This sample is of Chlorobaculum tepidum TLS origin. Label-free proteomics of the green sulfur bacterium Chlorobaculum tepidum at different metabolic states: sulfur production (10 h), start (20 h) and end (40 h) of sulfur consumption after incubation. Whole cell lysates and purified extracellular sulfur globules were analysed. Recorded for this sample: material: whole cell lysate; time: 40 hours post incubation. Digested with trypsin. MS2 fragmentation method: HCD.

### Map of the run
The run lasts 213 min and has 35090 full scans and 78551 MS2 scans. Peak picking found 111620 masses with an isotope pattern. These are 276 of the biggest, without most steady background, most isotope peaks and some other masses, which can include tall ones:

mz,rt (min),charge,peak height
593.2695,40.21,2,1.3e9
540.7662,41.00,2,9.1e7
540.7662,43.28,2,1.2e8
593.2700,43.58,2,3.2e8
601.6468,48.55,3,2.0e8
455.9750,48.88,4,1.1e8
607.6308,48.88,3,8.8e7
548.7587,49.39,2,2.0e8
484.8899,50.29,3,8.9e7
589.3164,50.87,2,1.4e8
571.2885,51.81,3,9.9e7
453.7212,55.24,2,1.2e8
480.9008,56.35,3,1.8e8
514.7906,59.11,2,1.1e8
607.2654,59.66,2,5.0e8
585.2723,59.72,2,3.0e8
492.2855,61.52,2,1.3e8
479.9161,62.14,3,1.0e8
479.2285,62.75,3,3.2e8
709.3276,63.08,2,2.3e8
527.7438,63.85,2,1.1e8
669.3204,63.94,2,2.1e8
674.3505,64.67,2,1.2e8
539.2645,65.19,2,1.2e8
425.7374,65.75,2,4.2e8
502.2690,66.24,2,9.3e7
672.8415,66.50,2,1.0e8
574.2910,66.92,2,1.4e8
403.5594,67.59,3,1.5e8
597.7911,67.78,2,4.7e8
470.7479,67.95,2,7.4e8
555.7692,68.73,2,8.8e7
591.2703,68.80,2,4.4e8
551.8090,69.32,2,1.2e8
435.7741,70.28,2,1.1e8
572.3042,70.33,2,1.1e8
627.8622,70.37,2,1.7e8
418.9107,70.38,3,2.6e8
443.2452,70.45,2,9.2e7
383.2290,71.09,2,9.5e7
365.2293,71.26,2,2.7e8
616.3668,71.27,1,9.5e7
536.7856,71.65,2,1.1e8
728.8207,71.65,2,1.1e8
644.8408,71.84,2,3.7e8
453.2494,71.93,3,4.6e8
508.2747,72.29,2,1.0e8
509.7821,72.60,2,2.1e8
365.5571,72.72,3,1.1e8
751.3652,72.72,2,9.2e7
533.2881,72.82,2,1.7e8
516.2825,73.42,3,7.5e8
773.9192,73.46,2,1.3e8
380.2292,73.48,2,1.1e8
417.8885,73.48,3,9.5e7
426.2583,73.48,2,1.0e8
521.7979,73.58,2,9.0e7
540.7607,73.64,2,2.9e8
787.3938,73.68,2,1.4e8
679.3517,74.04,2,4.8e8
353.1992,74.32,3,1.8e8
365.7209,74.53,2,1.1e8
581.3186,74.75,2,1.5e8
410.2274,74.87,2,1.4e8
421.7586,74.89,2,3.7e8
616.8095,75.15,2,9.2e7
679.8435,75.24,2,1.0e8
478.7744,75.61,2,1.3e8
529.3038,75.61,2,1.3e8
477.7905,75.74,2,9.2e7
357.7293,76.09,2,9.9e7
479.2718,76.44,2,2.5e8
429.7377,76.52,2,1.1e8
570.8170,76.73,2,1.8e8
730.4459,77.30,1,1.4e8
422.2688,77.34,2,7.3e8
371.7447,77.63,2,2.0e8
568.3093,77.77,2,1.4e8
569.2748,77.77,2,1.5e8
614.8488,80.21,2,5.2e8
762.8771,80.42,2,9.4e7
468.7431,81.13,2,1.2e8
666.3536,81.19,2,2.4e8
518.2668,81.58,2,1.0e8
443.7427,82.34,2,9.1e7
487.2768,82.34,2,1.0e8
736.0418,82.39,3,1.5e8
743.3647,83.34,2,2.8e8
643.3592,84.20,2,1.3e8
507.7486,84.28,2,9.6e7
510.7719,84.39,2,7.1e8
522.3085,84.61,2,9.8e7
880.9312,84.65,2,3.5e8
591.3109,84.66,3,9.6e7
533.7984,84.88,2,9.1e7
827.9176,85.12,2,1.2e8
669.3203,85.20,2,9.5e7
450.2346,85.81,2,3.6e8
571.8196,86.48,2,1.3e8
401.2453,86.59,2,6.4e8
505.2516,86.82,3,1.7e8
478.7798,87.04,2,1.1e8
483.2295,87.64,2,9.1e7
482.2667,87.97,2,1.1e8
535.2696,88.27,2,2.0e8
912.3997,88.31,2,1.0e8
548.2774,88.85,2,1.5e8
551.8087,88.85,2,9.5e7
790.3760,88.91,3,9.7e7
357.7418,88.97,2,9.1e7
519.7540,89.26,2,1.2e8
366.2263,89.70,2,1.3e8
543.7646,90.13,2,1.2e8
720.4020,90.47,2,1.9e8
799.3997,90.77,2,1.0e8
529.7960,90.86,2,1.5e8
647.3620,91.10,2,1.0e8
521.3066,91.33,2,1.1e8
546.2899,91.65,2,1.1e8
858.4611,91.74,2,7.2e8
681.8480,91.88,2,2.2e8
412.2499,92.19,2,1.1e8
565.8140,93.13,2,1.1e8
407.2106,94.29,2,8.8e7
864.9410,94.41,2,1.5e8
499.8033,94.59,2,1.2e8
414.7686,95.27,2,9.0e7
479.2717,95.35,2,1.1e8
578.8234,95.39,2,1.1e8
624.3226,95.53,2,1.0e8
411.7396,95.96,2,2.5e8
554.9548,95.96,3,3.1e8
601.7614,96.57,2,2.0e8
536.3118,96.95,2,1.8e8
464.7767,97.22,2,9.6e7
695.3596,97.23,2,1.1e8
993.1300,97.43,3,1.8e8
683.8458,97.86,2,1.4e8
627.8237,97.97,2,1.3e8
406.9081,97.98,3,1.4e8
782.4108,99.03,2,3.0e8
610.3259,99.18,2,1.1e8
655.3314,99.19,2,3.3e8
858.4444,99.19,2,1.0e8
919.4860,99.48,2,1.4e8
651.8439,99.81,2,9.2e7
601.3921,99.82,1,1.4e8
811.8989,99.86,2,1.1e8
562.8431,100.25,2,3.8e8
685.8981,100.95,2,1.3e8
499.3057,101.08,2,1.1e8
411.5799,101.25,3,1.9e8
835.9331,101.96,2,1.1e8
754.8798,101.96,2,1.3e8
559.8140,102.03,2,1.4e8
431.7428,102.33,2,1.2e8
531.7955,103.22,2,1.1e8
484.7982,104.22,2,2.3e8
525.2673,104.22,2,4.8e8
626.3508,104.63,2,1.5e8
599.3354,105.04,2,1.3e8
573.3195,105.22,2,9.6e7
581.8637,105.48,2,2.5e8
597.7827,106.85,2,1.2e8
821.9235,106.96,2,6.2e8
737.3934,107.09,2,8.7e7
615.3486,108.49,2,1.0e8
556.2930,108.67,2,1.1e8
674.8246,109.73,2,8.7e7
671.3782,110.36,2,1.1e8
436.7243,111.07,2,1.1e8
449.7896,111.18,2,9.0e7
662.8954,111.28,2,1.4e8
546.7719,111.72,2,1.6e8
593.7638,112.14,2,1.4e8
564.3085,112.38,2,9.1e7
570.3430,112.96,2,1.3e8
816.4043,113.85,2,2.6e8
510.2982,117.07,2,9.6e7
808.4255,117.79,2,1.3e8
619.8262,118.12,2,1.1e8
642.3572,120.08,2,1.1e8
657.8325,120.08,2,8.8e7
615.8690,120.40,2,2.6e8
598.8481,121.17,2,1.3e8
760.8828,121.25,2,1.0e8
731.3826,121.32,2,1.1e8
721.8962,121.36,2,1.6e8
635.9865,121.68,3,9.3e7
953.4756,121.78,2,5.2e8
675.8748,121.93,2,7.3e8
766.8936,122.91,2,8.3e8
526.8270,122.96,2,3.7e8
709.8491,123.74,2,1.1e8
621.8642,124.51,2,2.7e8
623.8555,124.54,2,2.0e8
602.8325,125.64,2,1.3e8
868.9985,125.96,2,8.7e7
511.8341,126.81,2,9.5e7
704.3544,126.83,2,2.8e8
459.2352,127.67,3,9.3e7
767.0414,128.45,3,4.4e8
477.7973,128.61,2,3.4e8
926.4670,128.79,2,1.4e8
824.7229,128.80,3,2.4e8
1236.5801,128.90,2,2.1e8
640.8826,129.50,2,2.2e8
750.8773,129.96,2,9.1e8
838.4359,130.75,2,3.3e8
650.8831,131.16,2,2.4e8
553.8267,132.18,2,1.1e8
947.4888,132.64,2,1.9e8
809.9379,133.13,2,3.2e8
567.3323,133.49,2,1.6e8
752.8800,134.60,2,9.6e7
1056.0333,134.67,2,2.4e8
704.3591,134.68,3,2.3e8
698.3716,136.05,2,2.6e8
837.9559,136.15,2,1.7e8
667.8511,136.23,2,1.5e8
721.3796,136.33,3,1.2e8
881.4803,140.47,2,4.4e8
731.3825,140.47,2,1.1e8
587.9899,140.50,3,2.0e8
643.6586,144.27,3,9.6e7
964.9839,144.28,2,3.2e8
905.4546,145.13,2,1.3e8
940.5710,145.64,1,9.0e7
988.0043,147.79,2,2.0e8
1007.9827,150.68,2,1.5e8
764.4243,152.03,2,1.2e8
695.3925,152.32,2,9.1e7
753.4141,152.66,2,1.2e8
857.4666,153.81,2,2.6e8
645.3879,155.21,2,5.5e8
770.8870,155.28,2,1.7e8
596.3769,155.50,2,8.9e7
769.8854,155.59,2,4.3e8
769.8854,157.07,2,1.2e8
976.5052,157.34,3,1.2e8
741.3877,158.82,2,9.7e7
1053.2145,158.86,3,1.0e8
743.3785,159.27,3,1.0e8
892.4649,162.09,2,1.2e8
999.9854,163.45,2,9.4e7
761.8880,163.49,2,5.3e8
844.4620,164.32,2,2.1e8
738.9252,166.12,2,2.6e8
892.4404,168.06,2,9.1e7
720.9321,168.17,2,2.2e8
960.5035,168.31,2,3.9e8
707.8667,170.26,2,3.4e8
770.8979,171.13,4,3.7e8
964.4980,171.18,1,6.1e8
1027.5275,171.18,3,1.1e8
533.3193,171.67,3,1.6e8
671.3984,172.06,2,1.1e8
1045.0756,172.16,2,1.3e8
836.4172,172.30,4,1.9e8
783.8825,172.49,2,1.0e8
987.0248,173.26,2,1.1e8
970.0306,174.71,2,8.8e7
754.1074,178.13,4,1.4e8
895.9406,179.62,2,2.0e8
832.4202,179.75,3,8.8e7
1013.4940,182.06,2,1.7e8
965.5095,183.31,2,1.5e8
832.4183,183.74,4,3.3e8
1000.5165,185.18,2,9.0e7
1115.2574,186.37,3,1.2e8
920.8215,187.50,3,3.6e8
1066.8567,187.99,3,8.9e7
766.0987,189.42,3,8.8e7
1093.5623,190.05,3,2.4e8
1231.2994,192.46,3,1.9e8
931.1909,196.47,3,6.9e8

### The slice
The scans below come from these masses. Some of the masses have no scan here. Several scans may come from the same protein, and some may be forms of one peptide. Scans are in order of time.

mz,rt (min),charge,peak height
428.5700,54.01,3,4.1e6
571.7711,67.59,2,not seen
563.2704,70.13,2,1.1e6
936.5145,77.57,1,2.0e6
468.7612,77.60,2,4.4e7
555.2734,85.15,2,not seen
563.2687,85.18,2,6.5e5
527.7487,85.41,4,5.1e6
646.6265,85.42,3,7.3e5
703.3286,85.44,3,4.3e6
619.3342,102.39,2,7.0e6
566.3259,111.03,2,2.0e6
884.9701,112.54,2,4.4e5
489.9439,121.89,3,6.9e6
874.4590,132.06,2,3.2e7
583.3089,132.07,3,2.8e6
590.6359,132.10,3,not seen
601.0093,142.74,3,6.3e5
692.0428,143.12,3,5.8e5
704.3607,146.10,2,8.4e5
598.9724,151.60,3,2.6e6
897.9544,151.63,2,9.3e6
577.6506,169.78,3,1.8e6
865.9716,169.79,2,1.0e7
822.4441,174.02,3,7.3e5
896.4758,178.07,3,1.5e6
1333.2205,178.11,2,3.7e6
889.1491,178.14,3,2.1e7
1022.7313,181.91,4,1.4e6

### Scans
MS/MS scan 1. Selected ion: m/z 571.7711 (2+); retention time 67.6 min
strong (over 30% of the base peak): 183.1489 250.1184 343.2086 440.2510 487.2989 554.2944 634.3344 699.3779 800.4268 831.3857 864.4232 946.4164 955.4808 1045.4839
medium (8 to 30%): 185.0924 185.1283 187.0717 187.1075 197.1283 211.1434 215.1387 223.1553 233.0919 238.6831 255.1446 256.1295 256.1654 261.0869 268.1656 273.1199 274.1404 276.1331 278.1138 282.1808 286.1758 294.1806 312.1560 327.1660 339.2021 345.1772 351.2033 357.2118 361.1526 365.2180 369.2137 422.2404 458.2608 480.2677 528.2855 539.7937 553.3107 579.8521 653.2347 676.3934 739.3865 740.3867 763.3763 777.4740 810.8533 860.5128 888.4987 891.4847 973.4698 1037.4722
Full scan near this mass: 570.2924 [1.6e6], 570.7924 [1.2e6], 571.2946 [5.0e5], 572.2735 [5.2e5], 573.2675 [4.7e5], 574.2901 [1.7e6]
Peptide call: PVDSSEYAFK 0.99
Source protein: Elongation factor G (fusA-2, Q8KG26)
Identified fragments: 294.1806 [y2+], 365.2180 [y3+], 528.2855 [y4+], 831.3857 [y7+], 946.4164 [y8+], 1045.4839 [y9+], 197.1283 [b2+], 312.1560 [b3+]

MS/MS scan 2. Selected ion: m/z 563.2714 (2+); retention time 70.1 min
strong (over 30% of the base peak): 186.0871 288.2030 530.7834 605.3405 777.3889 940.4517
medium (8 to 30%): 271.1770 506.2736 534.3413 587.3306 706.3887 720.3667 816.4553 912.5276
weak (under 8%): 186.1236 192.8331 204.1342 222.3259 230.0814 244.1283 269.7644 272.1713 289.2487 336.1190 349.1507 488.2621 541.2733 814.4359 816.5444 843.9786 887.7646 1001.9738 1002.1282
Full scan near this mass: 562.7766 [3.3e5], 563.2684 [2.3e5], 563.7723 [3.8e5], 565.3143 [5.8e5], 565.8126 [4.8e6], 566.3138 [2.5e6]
Peptide call: GQYGDVW(+31.99)IR 0.90
Source protein: Elongation factor G (fusA-2, Q8KG26)
Identified fragments: 288.2030 [y2+], 506.2736 [y3+], 605.3405 [y4+], 720.3667 [y5+], 777.3889 [y6+], 940.4517 [y7+], 186.0871 [b2+], 349.1507 [b3+], 271.1770 [y2-NH3+], 488.2621 [y3-H2O+], 587.3306 [y4-H2O+], 336.1190 [YGD internal]

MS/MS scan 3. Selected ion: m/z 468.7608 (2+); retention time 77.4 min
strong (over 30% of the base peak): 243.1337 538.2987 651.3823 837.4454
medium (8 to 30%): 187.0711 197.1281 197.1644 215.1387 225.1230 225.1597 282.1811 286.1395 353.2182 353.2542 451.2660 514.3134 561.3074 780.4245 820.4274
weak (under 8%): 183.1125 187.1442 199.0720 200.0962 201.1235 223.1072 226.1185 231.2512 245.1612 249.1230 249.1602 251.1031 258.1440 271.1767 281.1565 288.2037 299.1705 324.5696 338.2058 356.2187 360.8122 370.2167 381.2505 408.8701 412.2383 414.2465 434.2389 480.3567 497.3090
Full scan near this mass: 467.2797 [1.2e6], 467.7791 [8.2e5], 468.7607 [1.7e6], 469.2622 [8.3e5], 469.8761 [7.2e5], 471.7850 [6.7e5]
Peptide call: VGEISYIR 0.99
Source protein: Elongation factor G (fusA-2, Q8KG26)
Identified fragments: 288.2037 [y2+], 451.2660 [y3+], 538.2987 [y4+], 651.3823 [y5+], 780.4245 [y6+], 837.4454 [y7+], 286.1395 [b3+], 271.1767 [y2-NH3+], 434.2389 [y3-NH3+], 820.4274 [y7-NH3+], 258.1440 [a3+], 183.1125 [IS-H2O internal], 187.0711 [GE internal], 201.1235 [IS internal], 215.1387 [EI-CO internal], 223.1072 [SY-CO internal], 225.1230 [EI-H2O internal], 243.1337 [EI internal], 251.1031 [SY internal]

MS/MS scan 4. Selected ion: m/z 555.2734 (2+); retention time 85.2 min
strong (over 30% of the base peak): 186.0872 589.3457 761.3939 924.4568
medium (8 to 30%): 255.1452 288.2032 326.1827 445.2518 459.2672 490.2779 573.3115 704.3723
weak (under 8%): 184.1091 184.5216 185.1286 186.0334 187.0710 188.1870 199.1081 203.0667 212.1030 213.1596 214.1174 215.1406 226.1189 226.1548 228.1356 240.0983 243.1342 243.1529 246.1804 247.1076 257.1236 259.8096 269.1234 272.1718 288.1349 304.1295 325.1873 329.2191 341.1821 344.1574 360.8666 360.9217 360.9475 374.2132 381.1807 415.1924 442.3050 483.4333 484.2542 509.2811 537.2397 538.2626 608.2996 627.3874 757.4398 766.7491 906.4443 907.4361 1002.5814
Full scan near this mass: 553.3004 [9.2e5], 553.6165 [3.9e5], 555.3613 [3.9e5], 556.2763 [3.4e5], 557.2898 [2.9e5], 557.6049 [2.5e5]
Relative to scan 2, the neutral mass is about 16.00 Da lighter. Recurring here: scan 2's b2+ and y2+. Moved by the same mass: that scan's y3+ to 490.2779, y4+ to 589.3457, y5+ to 704.3723, y6+ to 761.3939, y7+ to 924.4568.
Peptide call: GQYGDVW(+15.99)IR 0.90
Source protein: Elongation factor G (fusA-2, Q8KG26)
Identified fragments: 288.2032 [y2+], 490.2779 [y3+], 589.3457 [y4+], 704.3723 [y5+], 761.3939 [y6+], 924.4568 [y7+], 186.0872 [b2+], 906.4443 [y7-H2O+], 907.4361 [y7-NH3+]

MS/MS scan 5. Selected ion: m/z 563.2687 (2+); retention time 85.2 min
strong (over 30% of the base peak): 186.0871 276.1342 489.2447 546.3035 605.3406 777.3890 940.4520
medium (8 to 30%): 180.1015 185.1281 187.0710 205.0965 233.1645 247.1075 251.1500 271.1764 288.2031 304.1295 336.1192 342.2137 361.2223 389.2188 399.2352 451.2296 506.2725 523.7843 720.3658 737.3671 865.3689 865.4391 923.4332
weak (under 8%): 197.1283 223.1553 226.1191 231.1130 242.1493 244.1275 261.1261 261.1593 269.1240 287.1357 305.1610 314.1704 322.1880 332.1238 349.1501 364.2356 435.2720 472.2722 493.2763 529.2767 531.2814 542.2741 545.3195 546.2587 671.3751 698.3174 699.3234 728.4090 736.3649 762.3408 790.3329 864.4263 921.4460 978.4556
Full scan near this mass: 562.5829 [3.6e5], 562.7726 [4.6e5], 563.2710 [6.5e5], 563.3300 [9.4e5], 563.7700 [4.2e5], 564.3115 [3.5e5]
The same precursor as scan 2, but 15 min later. The peaks in common include scan 2's b2+, b3+, y2+, y3+, y4+, y5+, y6+ and y7+.
Peptide call: GQYGDVW(+31.99)IR 0.90
Source protein: Elongation factor G (fusA-2, Q8KG26)
Identified fragments: 288.2031 [y2+], 506.2725 [y3+], 605.3406 [y4+], 720.3658 [y5+], 777.3890 [y6+], 940.4520 [y7+], 186.0871 [b2+], 349.1501 [b3+], 271.1764 [y2-NH3+], 489.2447 [y3-NH3+], 923.4332 [y7-NH3+], 332.1238 [b3-NH3+], 336.1192 [YGD internal], 546.2587 [DVW(+31.99)I internal]

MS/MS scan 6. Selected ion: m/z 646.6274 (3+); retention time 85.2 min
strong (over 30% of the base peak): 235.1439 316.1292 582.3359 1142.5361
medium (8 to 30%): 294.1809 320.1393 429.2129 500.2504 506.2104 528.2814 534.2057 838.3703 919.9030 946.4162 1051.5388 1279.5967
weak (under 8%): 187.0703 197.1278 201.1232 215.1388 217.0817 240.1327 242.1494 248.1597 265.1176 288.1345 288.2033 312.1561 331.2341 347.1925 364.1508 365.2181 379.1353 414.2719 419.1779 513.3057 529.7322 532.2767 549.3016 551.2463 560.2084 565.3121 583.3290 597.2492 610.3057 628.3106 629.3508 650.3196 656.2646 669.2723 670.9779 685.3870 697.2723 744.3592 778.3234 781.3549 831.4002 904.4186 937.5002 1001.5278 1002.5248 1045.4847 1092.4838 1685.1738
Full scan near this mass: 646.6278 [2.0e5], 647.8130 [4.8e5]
Against scan 1, this peptide measures about 795.33 Da heavier. The peaks in common include scan 1's y2+, y3+, y4+, y8+ and y9+.
Peptide call: VYDGSHHPVDSSEYAFK 0.99
Source protein: Elongation factor G (fusA-2, Q8KG26)
Identified fragments: 294.1809 [y2+], 365.2181 [y3+], 528.2814 [y4+], 744.3592 [y6+], 946.4162 [y8+], 1045.4847 [y9+], 1142.5361 [y10+], 1279.5967 [y11+], 838.3703 [y15++], 919.9030 [y16++], 778.3234 [b7-H2O+], 235.1439 [a2+], 312.1561 [PVD internal], 364.1508 [EYA internal], 419.1779 [GSHH internal]

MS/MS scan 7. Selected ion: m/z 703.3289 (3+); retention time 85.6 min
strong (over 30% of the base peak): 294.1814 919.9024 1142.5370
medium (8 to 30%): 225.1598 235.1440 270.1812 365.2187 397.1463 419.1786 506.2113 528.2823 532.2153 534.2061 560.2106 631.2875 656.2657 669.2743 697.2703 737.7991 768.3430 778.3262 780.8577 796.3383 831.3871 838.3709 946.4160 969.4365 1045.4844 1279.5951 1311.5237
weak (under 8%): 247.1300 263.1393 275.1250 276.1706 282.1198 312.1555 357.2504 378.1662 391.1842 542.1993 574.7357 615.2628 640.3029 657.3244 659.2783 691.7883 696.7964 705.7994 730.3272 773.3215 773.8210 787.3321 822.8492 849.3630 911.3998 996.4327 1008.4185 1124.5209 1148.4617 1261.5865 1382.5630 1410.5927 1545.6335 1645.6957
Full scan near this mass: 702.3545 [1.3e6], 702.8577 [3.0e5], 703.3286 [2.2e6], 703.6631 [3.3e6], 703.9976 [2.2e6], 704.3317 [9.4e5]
Relative to scan 6, this peptide measures about 170.10 Da heavier. The two peak together, so the shorter may have broken off the longer in the ion source. The peaks in common include scan 6's y3+, y4+, y8+, y9+, y10+, y11+, y15++ and y16++.
Peptide call: AVVYDGSHHPVDSSEYAFK 0.99
Source protein: Elongation factor G (fusA-2, Q8KG26)
Identified fragments: 294.1814 [y2+], 365.2187 [y3+], 528.2823 [y4+], 657.3244 [y5+], 831.3871 [y7+], 946.4160 [y8+], 1045.4844 [y9+], 1142.5370 [y10+], 1279.5951 [y11+], 640.3029 [y11++], 780.8577 [y14++], 838.3709 [y15++], 919.9024 [y16++], 969.4365 [y17++], 270.1812 [b3+], 276.1706 [y2-H2O+], 1124.5209 [y10-H2O+], 1261.5865 [y11-H2O+], 235.1440 [VY-CO internal], 247.1300 [HH-CO internal], 263.1393 [VY internal], 275.1250 [HH internal], 282.1198 [GSH internal], 312.1555 [PVD internal], 378.1662 [VYD internal], 397.1463 [DGSH internal], 419.1786 [GSHH internal], 615.2628 [PVDSSE internal]

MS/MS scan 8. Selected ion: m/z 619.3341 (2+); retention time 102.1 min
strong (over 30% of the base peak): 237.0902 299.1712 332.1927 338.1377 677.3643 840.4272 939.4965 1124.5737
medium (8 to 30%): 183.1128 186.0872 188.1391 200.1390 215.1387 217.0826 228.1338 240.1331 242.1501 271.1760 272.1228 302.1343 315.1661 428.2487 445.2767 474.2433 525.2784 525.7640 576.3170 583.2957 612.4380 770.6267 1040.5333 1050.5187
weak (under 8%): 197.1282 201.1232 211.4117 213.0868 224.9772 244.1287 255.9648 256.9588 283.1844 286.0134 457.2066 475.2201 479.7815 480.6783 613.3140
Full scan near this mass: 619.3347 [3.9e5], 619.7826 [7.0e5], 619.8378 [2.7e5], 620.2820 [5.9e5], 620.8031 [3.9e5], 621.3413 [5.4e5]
Peptide call: LGQVYTMLGQK 0.99
Source protein: Elongation factor G (fusA-2, Q8KG26)
Identified fragments: 332.1927 [y3+], 445.2767 [y4+], 576.3170 [y5+], 677.3643 [y6+], 840.4272 [y7+], 939.4965 [y8+], 1124.5737 [y10+], 299.1712 [b3+], 315.1661 [y3-NH3+], 428.2487 [y4-NH3+], 1050.5187 [y9-NH3+], 525.2784 [y9-H2O++], 525.7640 [y9-NH3++], 271.1760 [a3+], 186.0872 [GQ internal], 200.1390 [QV-CO internal], 228.1338 [QV internal]

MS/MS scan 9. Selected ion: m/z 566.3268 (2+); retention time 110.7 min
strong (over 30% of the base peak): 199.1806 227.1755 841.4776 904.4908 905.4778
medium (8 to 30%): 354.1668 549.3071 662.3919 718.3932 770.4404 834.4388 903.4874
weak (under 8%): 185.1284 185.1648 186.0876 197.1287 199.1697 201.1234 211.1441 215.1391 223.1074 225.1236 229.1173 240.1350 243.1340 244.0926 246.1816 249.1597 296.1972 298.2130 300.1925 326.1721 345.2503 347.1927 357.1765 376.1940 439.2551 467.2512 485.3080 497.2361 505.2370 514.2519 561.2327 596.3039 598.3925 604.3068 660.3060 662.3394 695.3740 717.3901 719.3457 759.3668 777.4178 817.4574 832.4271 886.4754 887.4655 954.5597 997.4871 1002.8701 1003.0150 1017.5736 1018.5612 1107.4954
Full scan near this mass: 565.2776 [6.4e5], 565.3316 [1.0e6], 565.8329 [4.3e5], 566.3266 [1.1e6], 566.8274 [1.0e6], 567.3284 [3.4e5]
Peptide call: LLAGDIGM(+15.99)VVK 0.99
Source protein: Elongation factor G (fusA-2, Q8KG26)
Identified fragments: 246.1816 [y2+], 345.2503 [y3+], 549.3071 [y5+], 662.3919 [y6+], 777.4178 [y7+], 834.4388 [y8+], 905.4778 [y9+], 1018.5612 [y10+], 227.1755 [b2+], 298.2130 [b3+], 886.4754 [b9+], 485.3080 [y5-CH4SO+], 598.3925 [y6-CH4SO+], 770.4404 [y8-CH4SO+], 841.4776 [y9-CH4SO+], 887.4655 [y9-H2O+], 954.5597 [y10-CH4SO+], 199.1806 [a2+], 185.1284 [LA internal], 201.1234 [DI-CO internal], 229.1173 [DI internal], 244.0926 [AGD internal], 357.1765 [LAGD internal]
Probably co-isolated: LLSVLVEGGSR, 2+, precursor 565.33. Ions: 376.1940 [y4+], 505.2370 [y5+], 604.3068 [y6+], 717.3901 [y7+], 903.4874 [y9+]

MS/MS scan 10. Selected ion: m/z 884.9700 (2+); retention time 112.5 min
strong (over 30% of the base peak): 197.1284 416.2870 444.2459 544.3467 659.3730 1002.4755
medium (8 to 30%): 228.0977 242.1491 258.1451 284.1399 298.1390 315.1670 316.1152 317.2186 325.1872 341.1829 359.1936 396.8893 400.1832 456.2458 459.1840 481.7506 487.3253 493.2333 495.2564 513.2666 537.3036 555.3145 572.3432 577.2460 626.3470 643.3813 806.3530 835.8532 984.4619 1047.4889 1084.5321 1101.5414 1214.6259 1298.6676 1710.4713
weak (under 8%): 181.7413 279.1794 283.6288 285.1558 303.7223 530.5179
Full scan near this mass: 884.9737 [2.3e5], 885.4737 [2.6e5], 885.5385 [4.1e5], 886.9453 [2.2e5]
Peptide call: PVLSSAIVPVTQGDEEK 0.90
Source protein: Elongation factor G (fusA-2, Q8KG26)
Identified fragments: 577.2460 [y5+], 806.3530 [y7+], 1002.4755 [y9+], 1101.5414 [y10+], 1214.6259 [y11+], 197.1284 [b2+], 555.3145 [b6+], 258.1451 [y2-H2O+], 984.4619 [y9-H2O+], 537.3036 [b6-H2O+], 359.1936 [LSSA internal]

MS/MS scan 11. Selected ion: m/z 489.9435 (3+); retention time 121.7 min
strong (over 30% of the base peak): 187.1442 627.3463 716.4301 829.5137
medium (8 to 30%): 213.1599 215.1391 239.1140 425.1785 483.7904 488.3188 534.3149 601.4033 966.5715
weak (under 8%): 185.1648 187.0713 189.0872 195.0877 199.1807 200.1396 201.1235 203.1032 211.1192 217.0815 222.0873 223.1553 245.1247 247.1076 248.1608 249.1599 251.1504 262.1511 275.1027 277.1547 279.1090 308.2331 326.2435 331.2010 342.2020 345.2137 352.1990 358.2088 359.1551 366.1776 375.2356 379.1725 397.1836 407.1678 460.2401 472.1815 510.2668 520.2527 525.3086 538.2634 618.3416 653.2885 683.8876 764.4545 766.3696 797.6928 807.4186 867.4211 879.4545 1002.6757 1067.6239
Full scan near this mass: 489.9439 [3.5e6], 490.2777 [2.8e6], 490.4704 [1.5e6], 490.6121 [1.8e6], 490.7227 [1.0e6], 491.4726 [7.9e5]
Peptide call: TLGETHLDIIISR 0.99
Source protein: Elongation factor G (fusA-2, Q8KG26)
Identified fragments: 262.1511 [y2+], 375.2356 [y3+], 488.3188 [y4+], 601.4033 [y5+], 716.4301 [y6+], 829.5137 [y7+], 966.5715 [y8+], 483.7904 [y8++], 1067.6239 [y9+], 534.3149 [y9++], 627.3463 [y11++], 683.8876 [y12++], 215.1391 [b2+], 867.4211 [b8+], 245.1247 [y2-NH3+], 358.2088 [y3-NH3+], 525.3086 [y9-H2O++], 618.3416 [y11-H2O++], 187.1442 [a2+], 187.0713 [GE internal], 201.1235 [IS internal], 211.1192 [TH-CO internal], 223.1553 [HL-CO internal], 239.1140 [TH internal], 251.1504 [HL internal], 342.2020 [LDI internal], 352.1990 [THL internal], 366.1776 [HLD internal], 425.1785 [GETH internal]

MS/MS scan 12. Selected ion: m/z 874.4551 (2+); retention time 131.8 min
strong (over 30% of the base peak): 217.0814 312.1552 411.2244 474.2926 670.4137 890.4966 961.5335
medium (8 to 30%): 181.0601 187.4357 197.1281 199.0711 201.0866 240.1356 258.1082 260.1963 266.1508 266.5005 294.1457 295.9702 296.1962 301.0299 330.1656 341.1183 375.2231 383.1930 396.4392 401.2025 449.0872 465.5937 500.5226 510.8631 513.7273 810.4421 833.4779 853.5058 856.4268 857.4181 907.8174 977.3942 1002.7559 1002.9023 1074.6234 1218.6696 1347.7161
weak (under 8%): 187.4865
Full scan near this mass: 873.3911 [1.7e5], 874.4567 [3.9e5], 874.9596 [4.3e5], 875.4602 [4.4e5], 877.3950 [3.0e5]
Peptide call: ESIAEGSLAGYPVVDLK 0.99
Source protein: Elongation factor G (fusA-2, Q8KG26)
Identified fragments: 260.1963 [y2+], 375.2231 [y3+], 474.2926 [y4+], 670.4137 [y6+], 833.4779 [y7+], 890.4966 [y8+], 961.5335 [y9+], 1074.6234 [y10+], 1218.6696 [y12+], 1347.7161 [y13+], 217.0814 [b2+], 330.1656 [b3+], 401.2025 [b4+], 199.0711 [b2-H2O+], 312.1552 [b3-H2O+], 383.1930 [b4-H2O+], 197.1281 [PV internal], 201.0866 [AE internal], 258.1082 [AEG internal], 296.1962 [PVV internal], 411.2244 [PVVD internal]

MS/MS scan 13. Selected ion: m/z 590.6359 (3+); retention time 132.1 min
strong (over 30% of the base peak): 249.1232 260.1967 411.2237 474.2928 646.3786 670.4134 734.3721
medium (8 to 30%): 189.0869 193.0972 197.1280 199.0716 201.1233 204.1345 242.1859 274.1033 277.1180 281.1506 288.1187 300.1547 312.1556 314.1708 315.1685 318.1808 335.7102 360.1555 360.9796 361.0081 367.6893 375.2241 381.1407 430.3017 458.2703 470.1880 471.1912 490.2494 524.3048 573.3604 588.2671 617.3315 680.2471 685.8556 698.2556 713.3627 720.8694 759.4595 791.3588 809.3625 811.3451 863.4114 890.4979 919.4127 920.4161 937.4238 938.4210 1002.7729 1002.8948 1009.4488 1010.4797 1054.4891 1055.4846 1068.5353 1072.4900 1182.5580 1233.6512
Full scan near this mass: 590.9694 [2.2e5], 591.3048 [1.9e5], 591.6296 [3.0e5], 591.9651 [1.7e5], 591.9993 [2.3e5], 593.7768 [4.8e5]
Against scan 12, this peptide measures about 21.99 Da heavier. Recurring here: that scan's y2+, y3+, y4+, y6+ and y8+.
Peptide call: ESIAEGSLAGYPVVDLK plus a sodium ion in place of a proton (+21.982 Da), site not determined 0.90
Source protein: Elongation factor G (fusA-2, Q8KG26)
Identified fragments: 260.1967 [y2+], 375.2241 [y3+], 474.2928 [y4+], 573.3604 [y5+], 670.4134 [y6+], 335.7102 [y6++], 890.4979 [y8+], 720.8694 [y14++], 809.3625 [b8+], 937.4238 [b10+], 242.1859 [y2-H2O+], 199.0716 [b2-H2O+], 312.1556 [b3-H2O+], 791.3588 [b8-H2O+], 919.4127 [b10-H2O+], 189.0869 [a2+], 314.1708 [VVD internal], 411.2237 [PVVD internal], 524.3048 [PVVDL internal], 920.4161 [b10-H2O+ isotope], 938.4210 [b10+ isotope]

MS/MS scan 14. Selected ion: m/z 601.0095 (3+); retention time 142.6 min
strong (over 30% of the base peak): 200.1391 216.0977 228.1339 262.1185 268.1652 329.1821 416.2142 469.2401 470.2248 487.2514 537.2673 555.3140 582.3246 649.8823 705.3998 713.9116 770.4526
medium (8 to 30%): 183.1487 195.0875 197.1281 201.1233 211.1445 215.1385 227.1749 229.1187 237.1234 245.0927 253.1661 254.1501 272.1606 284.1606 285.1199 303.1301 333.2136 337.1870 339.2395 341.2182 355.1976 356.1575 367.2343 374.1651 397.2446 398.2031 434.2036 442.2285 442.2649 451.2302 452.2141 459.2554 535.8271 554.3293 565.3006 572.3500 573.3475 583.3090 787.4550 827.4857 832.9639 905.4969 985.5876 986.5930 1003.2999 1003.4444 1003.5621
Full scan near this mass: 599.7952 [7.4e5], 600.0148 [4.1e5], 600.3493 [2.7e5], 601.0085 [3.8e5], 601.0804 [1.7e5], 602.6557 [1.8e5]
Peptide call: FNIQVEVAPVRIPYR 0.90
Source protein: Elongation factor G (fusA-2, Q8KG26)
Identified fragments: 535.8271 [y9++], 649.8823 [y11++], 713.9116 [y12++], 770.4526 [y13++], 262.1185 [b2+], 442.2649 [y7-NH3++], 705.3998 [y12-NH3++], 245.0927 [b2-NH3+], 268.1652 [VAP internal], 341.2182 [IQV internal], 367.2343 [VAPV internal]

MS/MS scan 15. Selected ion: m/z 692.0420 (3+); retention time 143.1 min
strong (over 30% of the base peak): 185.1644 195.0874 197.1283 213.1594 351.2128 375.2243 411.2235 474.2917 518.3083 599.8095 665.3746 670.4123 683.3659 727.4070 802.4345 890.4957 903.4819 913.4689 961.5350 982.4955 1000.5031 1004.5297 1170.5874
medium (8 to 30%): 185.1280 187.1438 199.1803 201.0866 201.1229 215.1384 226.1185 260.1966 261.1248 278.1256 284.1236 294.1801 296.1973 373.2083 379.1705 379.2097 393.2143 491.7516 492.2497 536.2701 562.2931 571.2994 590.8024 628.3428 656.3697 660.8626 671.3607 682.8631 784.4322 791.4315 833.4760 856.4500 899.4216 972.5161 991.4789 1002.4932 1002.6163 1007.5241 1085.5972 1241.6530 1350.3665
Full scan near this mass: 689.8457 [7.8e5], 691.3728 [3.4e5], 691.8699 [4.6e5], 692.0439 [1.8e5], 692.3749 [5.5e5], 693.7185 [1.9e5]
Compared with scan 12, the neutral mass is about 326.21 Da heavier. Shared peaks include scan 12's y2+, y3+, y4+, y6+, y7+, y8+ and y9+. Moved by the same mass: that scan's b3+ to 656.3697 (b6+ here), b4+ to 727.4070 (b7+ here).
Peptide call: GLRESIAEGSLAGYPVVDLK 0.99
Source protein: Elongation factor G (fusA-2, Q8KG26)
Identified fragments: 260.1966 [y2+], 375.2243 [y3+], 474.2917 [y4+], 670.4123 [y6+], 833.4760 [y7+], 890.4957 [y8+], 961.5350 [y9+], 656.3697 [b6+], 727.4070 [b7+], 856.4500 [b8+], 913.4689 [b9+], 1000.5031 [b10+], 1241.6530 [b13+], 982.4955 [b10-H2O+], 491.7516 [b10-H2O++], 972.5161 [a10+], 296.1973 [PVV internal], 411.2235 [PVVD internal], 492.2497 [b10-H2O++ isotope]

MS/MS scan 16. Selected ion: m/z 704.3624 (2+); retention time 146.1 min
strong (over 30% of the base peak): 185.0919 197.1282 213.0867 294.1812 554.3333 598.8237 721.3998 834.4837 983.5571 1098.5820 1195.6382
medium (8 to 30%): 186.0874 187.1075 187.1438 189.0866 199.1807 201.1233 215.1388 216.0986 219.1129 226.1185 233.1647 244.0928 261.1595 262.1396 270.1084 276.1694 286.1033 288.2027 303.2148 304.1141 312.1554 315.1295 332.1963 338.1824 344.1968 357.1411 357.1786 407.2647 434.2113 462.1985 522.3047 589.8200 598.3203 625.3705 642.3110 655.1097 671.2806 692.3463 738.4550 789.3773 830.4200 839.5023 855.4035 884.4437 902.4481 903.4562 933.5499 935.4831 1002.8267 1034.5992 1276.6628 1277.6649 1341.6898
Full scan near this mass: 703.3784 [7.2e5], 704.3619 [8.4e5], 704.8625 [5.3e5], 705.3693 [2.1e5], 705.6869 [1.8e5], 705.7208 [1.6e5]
Peptide call: PDPDGSTIAFIFK 0.99
Source protein: Elongation factor G (fusA-2, Q8KG26)
Identified fragments: 294.1812 [y2+], 407.2647 [y3+], 554.3333 [y4+], 625.3705 [y5+], 738.4550 [y6+], 839.5023 [y7+], 983.5571 [y9+], 1098.5820 [y10+], 1195.6382 [y11+], 598.3203 [y11++], 213.0867 [b2+], 276.1694 [y2-H2O+], 185.0919 [a2+], 270.1084 [PDG internal], 332.1963 [IAF internal], 357.1411 [PDGS internal], 598.8237 [y11++ isotope]

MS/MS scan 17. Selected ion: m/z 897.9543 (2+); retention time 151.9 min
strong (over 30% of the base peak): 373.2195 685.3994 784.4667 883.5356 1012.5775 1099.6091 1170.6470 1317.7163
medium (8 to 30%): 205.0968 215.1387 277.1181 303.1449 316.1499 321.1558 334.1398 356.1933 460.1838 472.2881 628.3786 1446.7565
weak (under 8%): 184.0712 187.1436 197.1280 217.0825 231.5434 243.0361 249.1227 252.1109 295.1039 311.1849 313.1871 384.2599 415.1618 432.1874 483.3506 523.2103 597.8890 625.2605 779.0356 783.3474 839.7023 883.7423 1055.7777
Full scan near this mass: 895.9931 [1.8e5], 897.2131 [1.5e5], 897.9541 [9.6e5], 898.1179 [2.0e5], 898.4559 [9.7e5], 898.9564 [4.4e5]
Peptide call: GSGFEFASEVVGGVVPTR 0.99
Source protein: Elongation factor G (fusA-2, Q8KG26)
Identified fragments: 373.2195 [y3+], 472.2881 [y4+], 628.3786 [y6+], 685.3994 [y7+], 784.4667 [y8+], 883.5356 [y9+], 1012.5775 [y10+], 1099.6091 [y11+], 1170.6470 [y12+], 1317.7163 [y13+], 1446.7565 [y14+], 625.2605 [b6+], 356.1933 [y3-NH3+], 184.0712 [b3-H2O+], 460.1838 [b5-H2O+], 197.1280 [VP internal], 205.0968 [GF internal], 217.0825 [SE internal], 249.1227 [FE-CO internal], 277.1181 [FE internal], 313.1871 [VVGG internal], 316.1499 [SEV internal], 334.1398 [GFE internal]

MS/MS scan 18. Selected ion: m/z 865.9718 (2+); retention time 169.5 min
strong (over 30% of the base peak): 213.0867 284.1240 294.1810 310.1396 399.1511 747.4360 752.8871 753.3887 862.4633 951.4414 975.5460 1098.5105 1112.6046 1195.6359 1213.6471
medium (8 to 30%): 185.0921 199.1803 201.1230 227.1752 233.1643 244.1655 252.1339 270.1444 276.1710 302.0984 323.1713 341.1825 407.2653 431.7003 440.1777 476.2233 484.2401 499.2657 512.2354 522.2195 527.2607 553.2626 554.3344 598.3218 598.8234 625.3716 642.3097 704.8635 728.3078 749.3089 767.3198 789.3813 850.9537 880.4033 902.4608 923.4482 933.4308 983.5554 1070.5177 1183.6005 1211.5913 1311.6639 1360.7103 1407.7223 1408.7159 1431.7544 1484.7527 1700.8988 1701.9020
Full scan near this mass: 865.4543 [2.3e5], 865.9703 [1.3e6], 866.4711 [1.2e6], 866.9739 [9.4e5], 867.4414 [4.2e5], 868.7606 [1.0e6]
Relative to scan 16, the neutral mass is about 323.22 Da heavier. Shared peaks include scan 16's y2+, y3+, y4+, y5+, y9+, y11+ and y11++.
Peptide call: LLPPDPDGSTIAFIFK 0.99
Source protein: Elongation factor G (fusA-2, Q8KG26)
Identified fragments: 294.1810 [y2+], 407.2653 [y3+], 554.3344 [y4+], 625.3716 [y5+], 983.5554 [y9+], 1195.6359 [y11+], 598.3218 [y11++], 1407.7223 [y13+], 752.8871 [y14++], 227.1752 [b2+], 276.1710 [y2-H2O+], 199.1803 [a2+], 310.1396 [PPD internal], 522.2195 [PPDPD internal], 598.8234 [y11++ isotope], 753.3887 [y14++ isotope], 1408.7159 [y13+ isotope]

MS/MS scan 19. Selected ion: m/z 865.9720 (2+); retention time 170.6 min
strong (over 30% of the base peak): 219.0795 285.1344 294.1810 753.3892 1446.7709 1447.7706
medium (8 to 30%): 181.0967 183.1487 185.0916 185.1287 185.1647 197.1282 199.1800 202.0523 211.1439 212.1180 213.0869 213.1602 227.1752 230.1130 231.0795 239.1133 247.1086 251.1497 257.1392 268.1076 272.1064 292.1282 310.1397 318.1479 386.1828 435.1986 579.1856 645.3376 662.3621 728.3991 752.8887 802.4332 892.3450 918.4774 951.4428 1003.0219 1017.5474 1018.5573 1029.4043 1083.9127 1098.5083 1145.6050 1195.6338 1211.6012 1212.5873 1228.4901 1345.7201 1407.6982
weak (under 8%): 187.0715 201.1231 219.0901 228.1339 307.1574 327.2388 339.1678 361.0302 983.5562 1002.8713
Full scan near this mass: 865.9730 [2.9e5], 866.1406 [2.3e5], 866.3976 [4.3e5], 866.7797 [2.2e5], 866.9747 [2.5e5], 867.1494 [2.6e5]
Same precursor as scan 18. Recurring here: that scan's b2+, y2+, y9+, y11+ and y14++.
Peptide call: LLPPDPDGSTIAFIFK 0.90
Source protein: Elongation factor G (fusA-2, Q8KG26)
Identified fragments: 294.1810 [y2+], 983.5562 [y9+], 1195.6338 [y11+], 752.8887 [y14++], 227.1752 [b2+], 199.1800 [a2+], 753.3892 [y14++ isotope]

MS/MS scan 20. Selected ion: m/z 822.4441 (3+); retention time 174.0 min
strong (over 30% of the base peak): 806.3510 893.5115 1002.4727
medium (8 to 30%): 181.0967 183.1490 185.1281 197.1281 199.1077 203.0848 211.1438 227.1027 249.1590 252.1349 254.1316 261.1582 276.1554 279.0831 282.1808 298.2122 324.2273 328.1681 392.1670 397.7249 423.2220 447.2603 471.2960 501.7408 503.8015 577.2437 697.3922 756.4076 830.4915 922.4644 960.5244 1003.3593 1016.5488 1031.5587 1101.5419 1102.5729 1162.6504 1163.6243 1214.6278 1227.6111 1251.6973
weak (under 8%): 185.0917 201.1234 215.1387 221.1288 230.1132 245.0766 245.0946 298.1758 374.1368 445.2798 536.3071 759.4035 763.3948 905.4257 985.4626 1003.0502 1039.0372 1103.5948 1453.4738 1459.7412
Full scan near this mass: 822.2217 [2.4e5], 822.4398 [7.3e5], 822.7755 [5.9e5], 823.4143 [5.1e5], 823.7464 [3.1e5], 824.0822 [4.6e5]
Compared with scan 10, this peptide measures about 696.39 Da heavier. Recurring here: scan 10's y5+, y7+, y9+, y10+ and y11+. Shifted by that mass: that scan's b2+ to 893.5115 (b8+ here), b6+ to 1251.6973 (b12+ here).
Peptide call: PIIFPEPVLSSAIVPVTQGDEEK 0.99
Source protein: Elongation factor G (fusA-2, Q8KG26)
Identified fragments: 276.1554 [y2+], 577.2437 [y5+], 806.3510 [y7+], 905.4257 [y8+], 1002.4727 [y9+], 501.7408 [y9++], 1101.5419 [y10+], 1214.6278 [y11+], 211.1438 [b2+], 324.2273 [b3+], 471.2960 [b4+], 697.3922 [b6+], 893.5115 [b8+], 1251.6973 [b12+], 1162.6504 [b11-H2O+], 183.1490 [a2+], 185.1281 [AI internal], 197.1281 [PV internal], 199.1077 [PE-CO internal], 201.1234 [LS internal], 227.1027 [PE internal], 230.1132 [TQ internal], 245.0766 [DE internal], 261.1582 [IF internal], 298.1758 [PVT internal], 423.2220 [PEPV internal], 536.3071 [PEPVL internal]

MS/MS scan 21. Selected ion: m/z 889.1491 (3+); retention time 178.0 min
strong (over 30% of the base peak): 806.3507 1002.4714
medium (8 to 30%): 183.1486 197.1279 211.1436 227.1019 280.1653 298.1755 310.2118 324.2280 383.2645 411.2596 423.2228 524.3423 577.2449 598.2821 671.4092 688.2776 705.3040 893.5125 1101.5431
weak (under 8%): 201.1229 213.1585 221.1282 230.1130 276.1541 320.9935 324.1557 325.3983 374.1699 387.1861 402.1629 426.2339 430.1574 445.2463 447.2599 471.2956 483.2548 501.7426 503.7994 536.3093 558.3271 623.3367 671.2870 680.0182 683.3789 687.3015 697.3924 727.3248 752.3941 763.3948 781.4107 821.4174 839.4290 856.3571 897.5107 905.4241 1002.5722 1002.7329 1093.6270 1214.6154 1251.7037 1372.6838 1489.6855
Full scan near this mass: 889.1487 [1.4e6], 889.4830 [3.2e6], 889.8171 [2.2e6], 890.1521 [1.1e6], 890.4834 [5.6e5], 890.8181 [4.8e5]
Compared with scan 20, this peptide measures about 200.11 Da heavier. Recurring here: that scan's y2+, y5+, y7+, y8+, y9+, y9++, y10+ and y11+. Moved by the same mass: that scan's b2+ to 411.2596 (b4+ here), b3+ to 524.3423 (b5+ here), b4+ to 671.4092 (b6+ here), b6+ to 897.5107 (b8+ here), b8+ to 1093.6270 (b10+ here).
Peptide call: ISPIIFPEPVLSSAIVPVTQGDEEK 0.99
Source protein: Elongation factor G (fusA-2, Q8KG26)
Identified fragments: 276.1541 [y2+], 577.2449 [y5+], 705.3040 [y6+], 806.3507 [y7+], 905.4241 [y8+], 1002.4714 [y9+], 501.7426 [y9++], 1101.5431 [y10+], 1214.6154 [y11+], 1372.6838 [y13+], 201.1229 [b2+], 298.1755 [b3+], 411.2596 [b4+], 524.3423 [b5+], 671.4092 [b6+], 897.5107 [b8+], 1093.6270 [b10+], 387.1861 [y3-H2O+], 688.2776 [y6-NH3+], 280.1653 [b3-H2O+], 383.2645 [a4+], 183.1486 [PI-CO internal], 197.1279 [PV internal], 211.1436 [PI internal], 213.1585 [VL internal], 227.1019 [PE internal], 230.1130 [TQ internal], 310.2118 [PVL internal], 324.1557 [PEP internal], 324.2280 [PII internal], 374.1699 [FPE internal], 402.1629 [TQGD internal], 423.2228 [PEPV internal], 426.2339 [PVTQ internal], 430.1574 [QGDE internal], 471.2956 [PIIF internal], 483.2548 [PVTQG internal], 536.3093 [PEPVL internal], 598.2821 [PVTQGD internal], 623.3367 [PEPVLS internal], 697.3924 [PIIFPE internal]

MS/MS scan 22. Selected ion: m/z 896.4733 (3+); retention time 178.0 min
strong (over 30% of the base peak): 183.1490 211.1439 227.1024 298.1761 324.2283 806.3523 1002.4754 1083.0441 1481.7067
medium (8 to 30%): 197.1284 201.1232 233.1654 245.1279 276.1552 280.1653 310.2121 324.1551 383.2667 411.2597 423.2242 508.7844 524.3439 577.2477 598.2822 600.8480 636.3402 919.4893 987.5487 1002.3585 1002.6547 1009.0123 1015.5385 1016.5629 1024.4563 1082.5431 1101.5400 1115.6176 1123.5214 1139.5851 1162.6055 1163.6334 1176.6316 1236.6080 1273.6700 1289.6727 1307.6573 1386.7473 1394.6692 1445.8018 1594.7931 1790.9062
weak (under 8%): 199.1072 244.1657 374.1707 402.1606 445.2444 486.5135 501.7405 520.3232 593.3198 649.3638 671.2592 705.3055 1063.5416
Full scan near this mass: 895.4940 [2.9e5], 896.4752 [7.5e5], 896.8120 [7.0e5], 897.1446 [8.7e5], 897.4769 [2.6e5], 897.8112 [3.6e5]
Peptide call: unassigned

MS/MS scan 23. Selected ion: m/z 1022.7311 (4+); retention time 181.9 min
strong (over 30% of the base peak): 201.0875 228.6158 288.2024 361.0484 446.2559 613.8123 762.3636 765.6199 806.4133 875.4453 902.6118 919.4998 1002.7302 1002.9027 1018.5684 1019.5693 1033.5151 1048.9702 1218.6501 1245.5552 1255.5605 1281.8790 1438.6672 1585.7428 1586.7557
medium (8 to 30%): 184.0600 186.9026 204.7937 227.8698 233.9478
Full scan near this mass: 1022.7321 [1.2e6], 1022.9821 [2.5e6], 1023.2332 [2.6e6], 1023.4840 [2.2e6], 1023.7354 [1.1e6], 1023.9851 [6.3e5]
Peptide call: AEVLHQQLVEAVAETDEELM(+15.99)NHFFEEGTLTEDELR 0.90
Source protein: Elongation factor G (fusA-2, Q8KG26)
Identified fragments: 288.2024 [y2+], 762.3636 [y6+], 875.4453 [y7+], 1033.5151 [y9+], 1438.6672 [y12+], 1585.7428 [y13+], 201.0875 [b2+], 806.4133 [b7+], 919.4998 [b8+], 1018.5684 [b9+], 1218.6501 [b11+], 1019.5693 [b9+ isotope], 1586.7557 [y13+ isotope]

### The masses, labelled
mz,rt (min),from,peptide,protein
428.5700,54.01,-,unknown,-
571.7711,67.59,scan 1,PVDSSEYAFK,fusA-2
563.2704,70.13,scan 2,GQYGDVW(+31.99)IR,fusA-2
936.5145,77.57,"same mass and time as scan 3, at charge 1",VGEISYIR,fusA-2
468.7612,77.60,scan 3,VGEISYIR,fusA-2
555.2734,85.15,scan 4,GQYGDVW(+15.99)IR,fusA-2
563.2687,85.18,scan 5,GQYGDVW(+31.99)IR,fusA-2
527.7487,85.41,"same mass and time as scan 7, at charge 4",AVVYDGSHHPVDSSEYAFK,fusA-2
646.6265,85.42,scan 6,VYDGSHHPVDSSEYAFK,fusA-2
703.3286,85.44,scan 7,AVVYDGSHHPVDSSEYAFK,fusA-2
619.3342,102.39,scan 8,LGQVYTMLGQK,fusA-2
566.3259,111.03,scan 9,LLAGDIGM(+15.99)VVK,fusA-2
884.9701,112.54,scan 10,PVLSSAIVPVTQGDEEK,fusA-2
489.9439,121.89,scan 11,TLGETHLDIIISR,fusA-2
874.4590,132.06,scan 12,ESIAEGSLAGYPVVDLK,fusA-2
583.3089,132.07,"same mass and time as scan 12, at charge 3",ESIAEGSLAGYPVVDLK,fusA-2
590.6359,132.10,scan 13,"ESIAEGSLAGYPVVDLK plus a sodium ion in place of a proton (+21.982 Da), site not determined",fusA-2
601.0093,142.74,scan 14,FNIQVEVAPVRIPYR,fusA-2
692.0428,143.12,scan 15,GLRESIAEGSLAGYPVVDLK,fusA-2
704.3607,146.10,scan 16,PDPDGSTIAFIFK,fusA-2
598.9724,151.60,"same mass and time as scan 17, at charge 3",GSGFEFASEVVGGVVPTR,fusA-2
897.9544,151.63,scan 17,GSGFEFASEVVGGVVPTR,fusA-2
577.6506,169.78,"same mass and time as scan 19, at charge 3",LLPPDPDGSTIAFIFK,fusA-2
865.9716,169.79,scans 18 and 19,LLPPDPDGSTIAFIFK,fusA-2
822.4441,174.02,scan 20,PIIFPEPVLSSAIVPVTQGDEEK,fusA-2
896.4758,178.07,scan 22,unknown,-
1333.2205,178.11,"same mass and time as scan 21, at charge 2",ISPIIFPEPVLSSAIVPVTQGDEEK,fusA-2
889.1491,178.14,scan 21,ISPIIFPEPVLSSAIVPVTQGDEEK,fusA-2
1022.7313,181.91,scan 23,AEVLHQQLVEAVAETDEELM(+15.99)NHFFEEGTLTEDELR,fusA-2

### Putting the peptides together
- Scans 1, 2, 3, 4, 5, 6, 7, 8, 9, 10, 11, 12, 13, 14, 15, 16, 17, 18, 19, 20, 21 and 23: 18 peptides of Elongation factor G (fusA-2, Q8KG26). These scans cover residues 206-240, 298-313, 320-327, 350-360, 367-377, 396-420, 450-462, 467-481, 502-510, 517-534 and 542-580 of its 692 residues.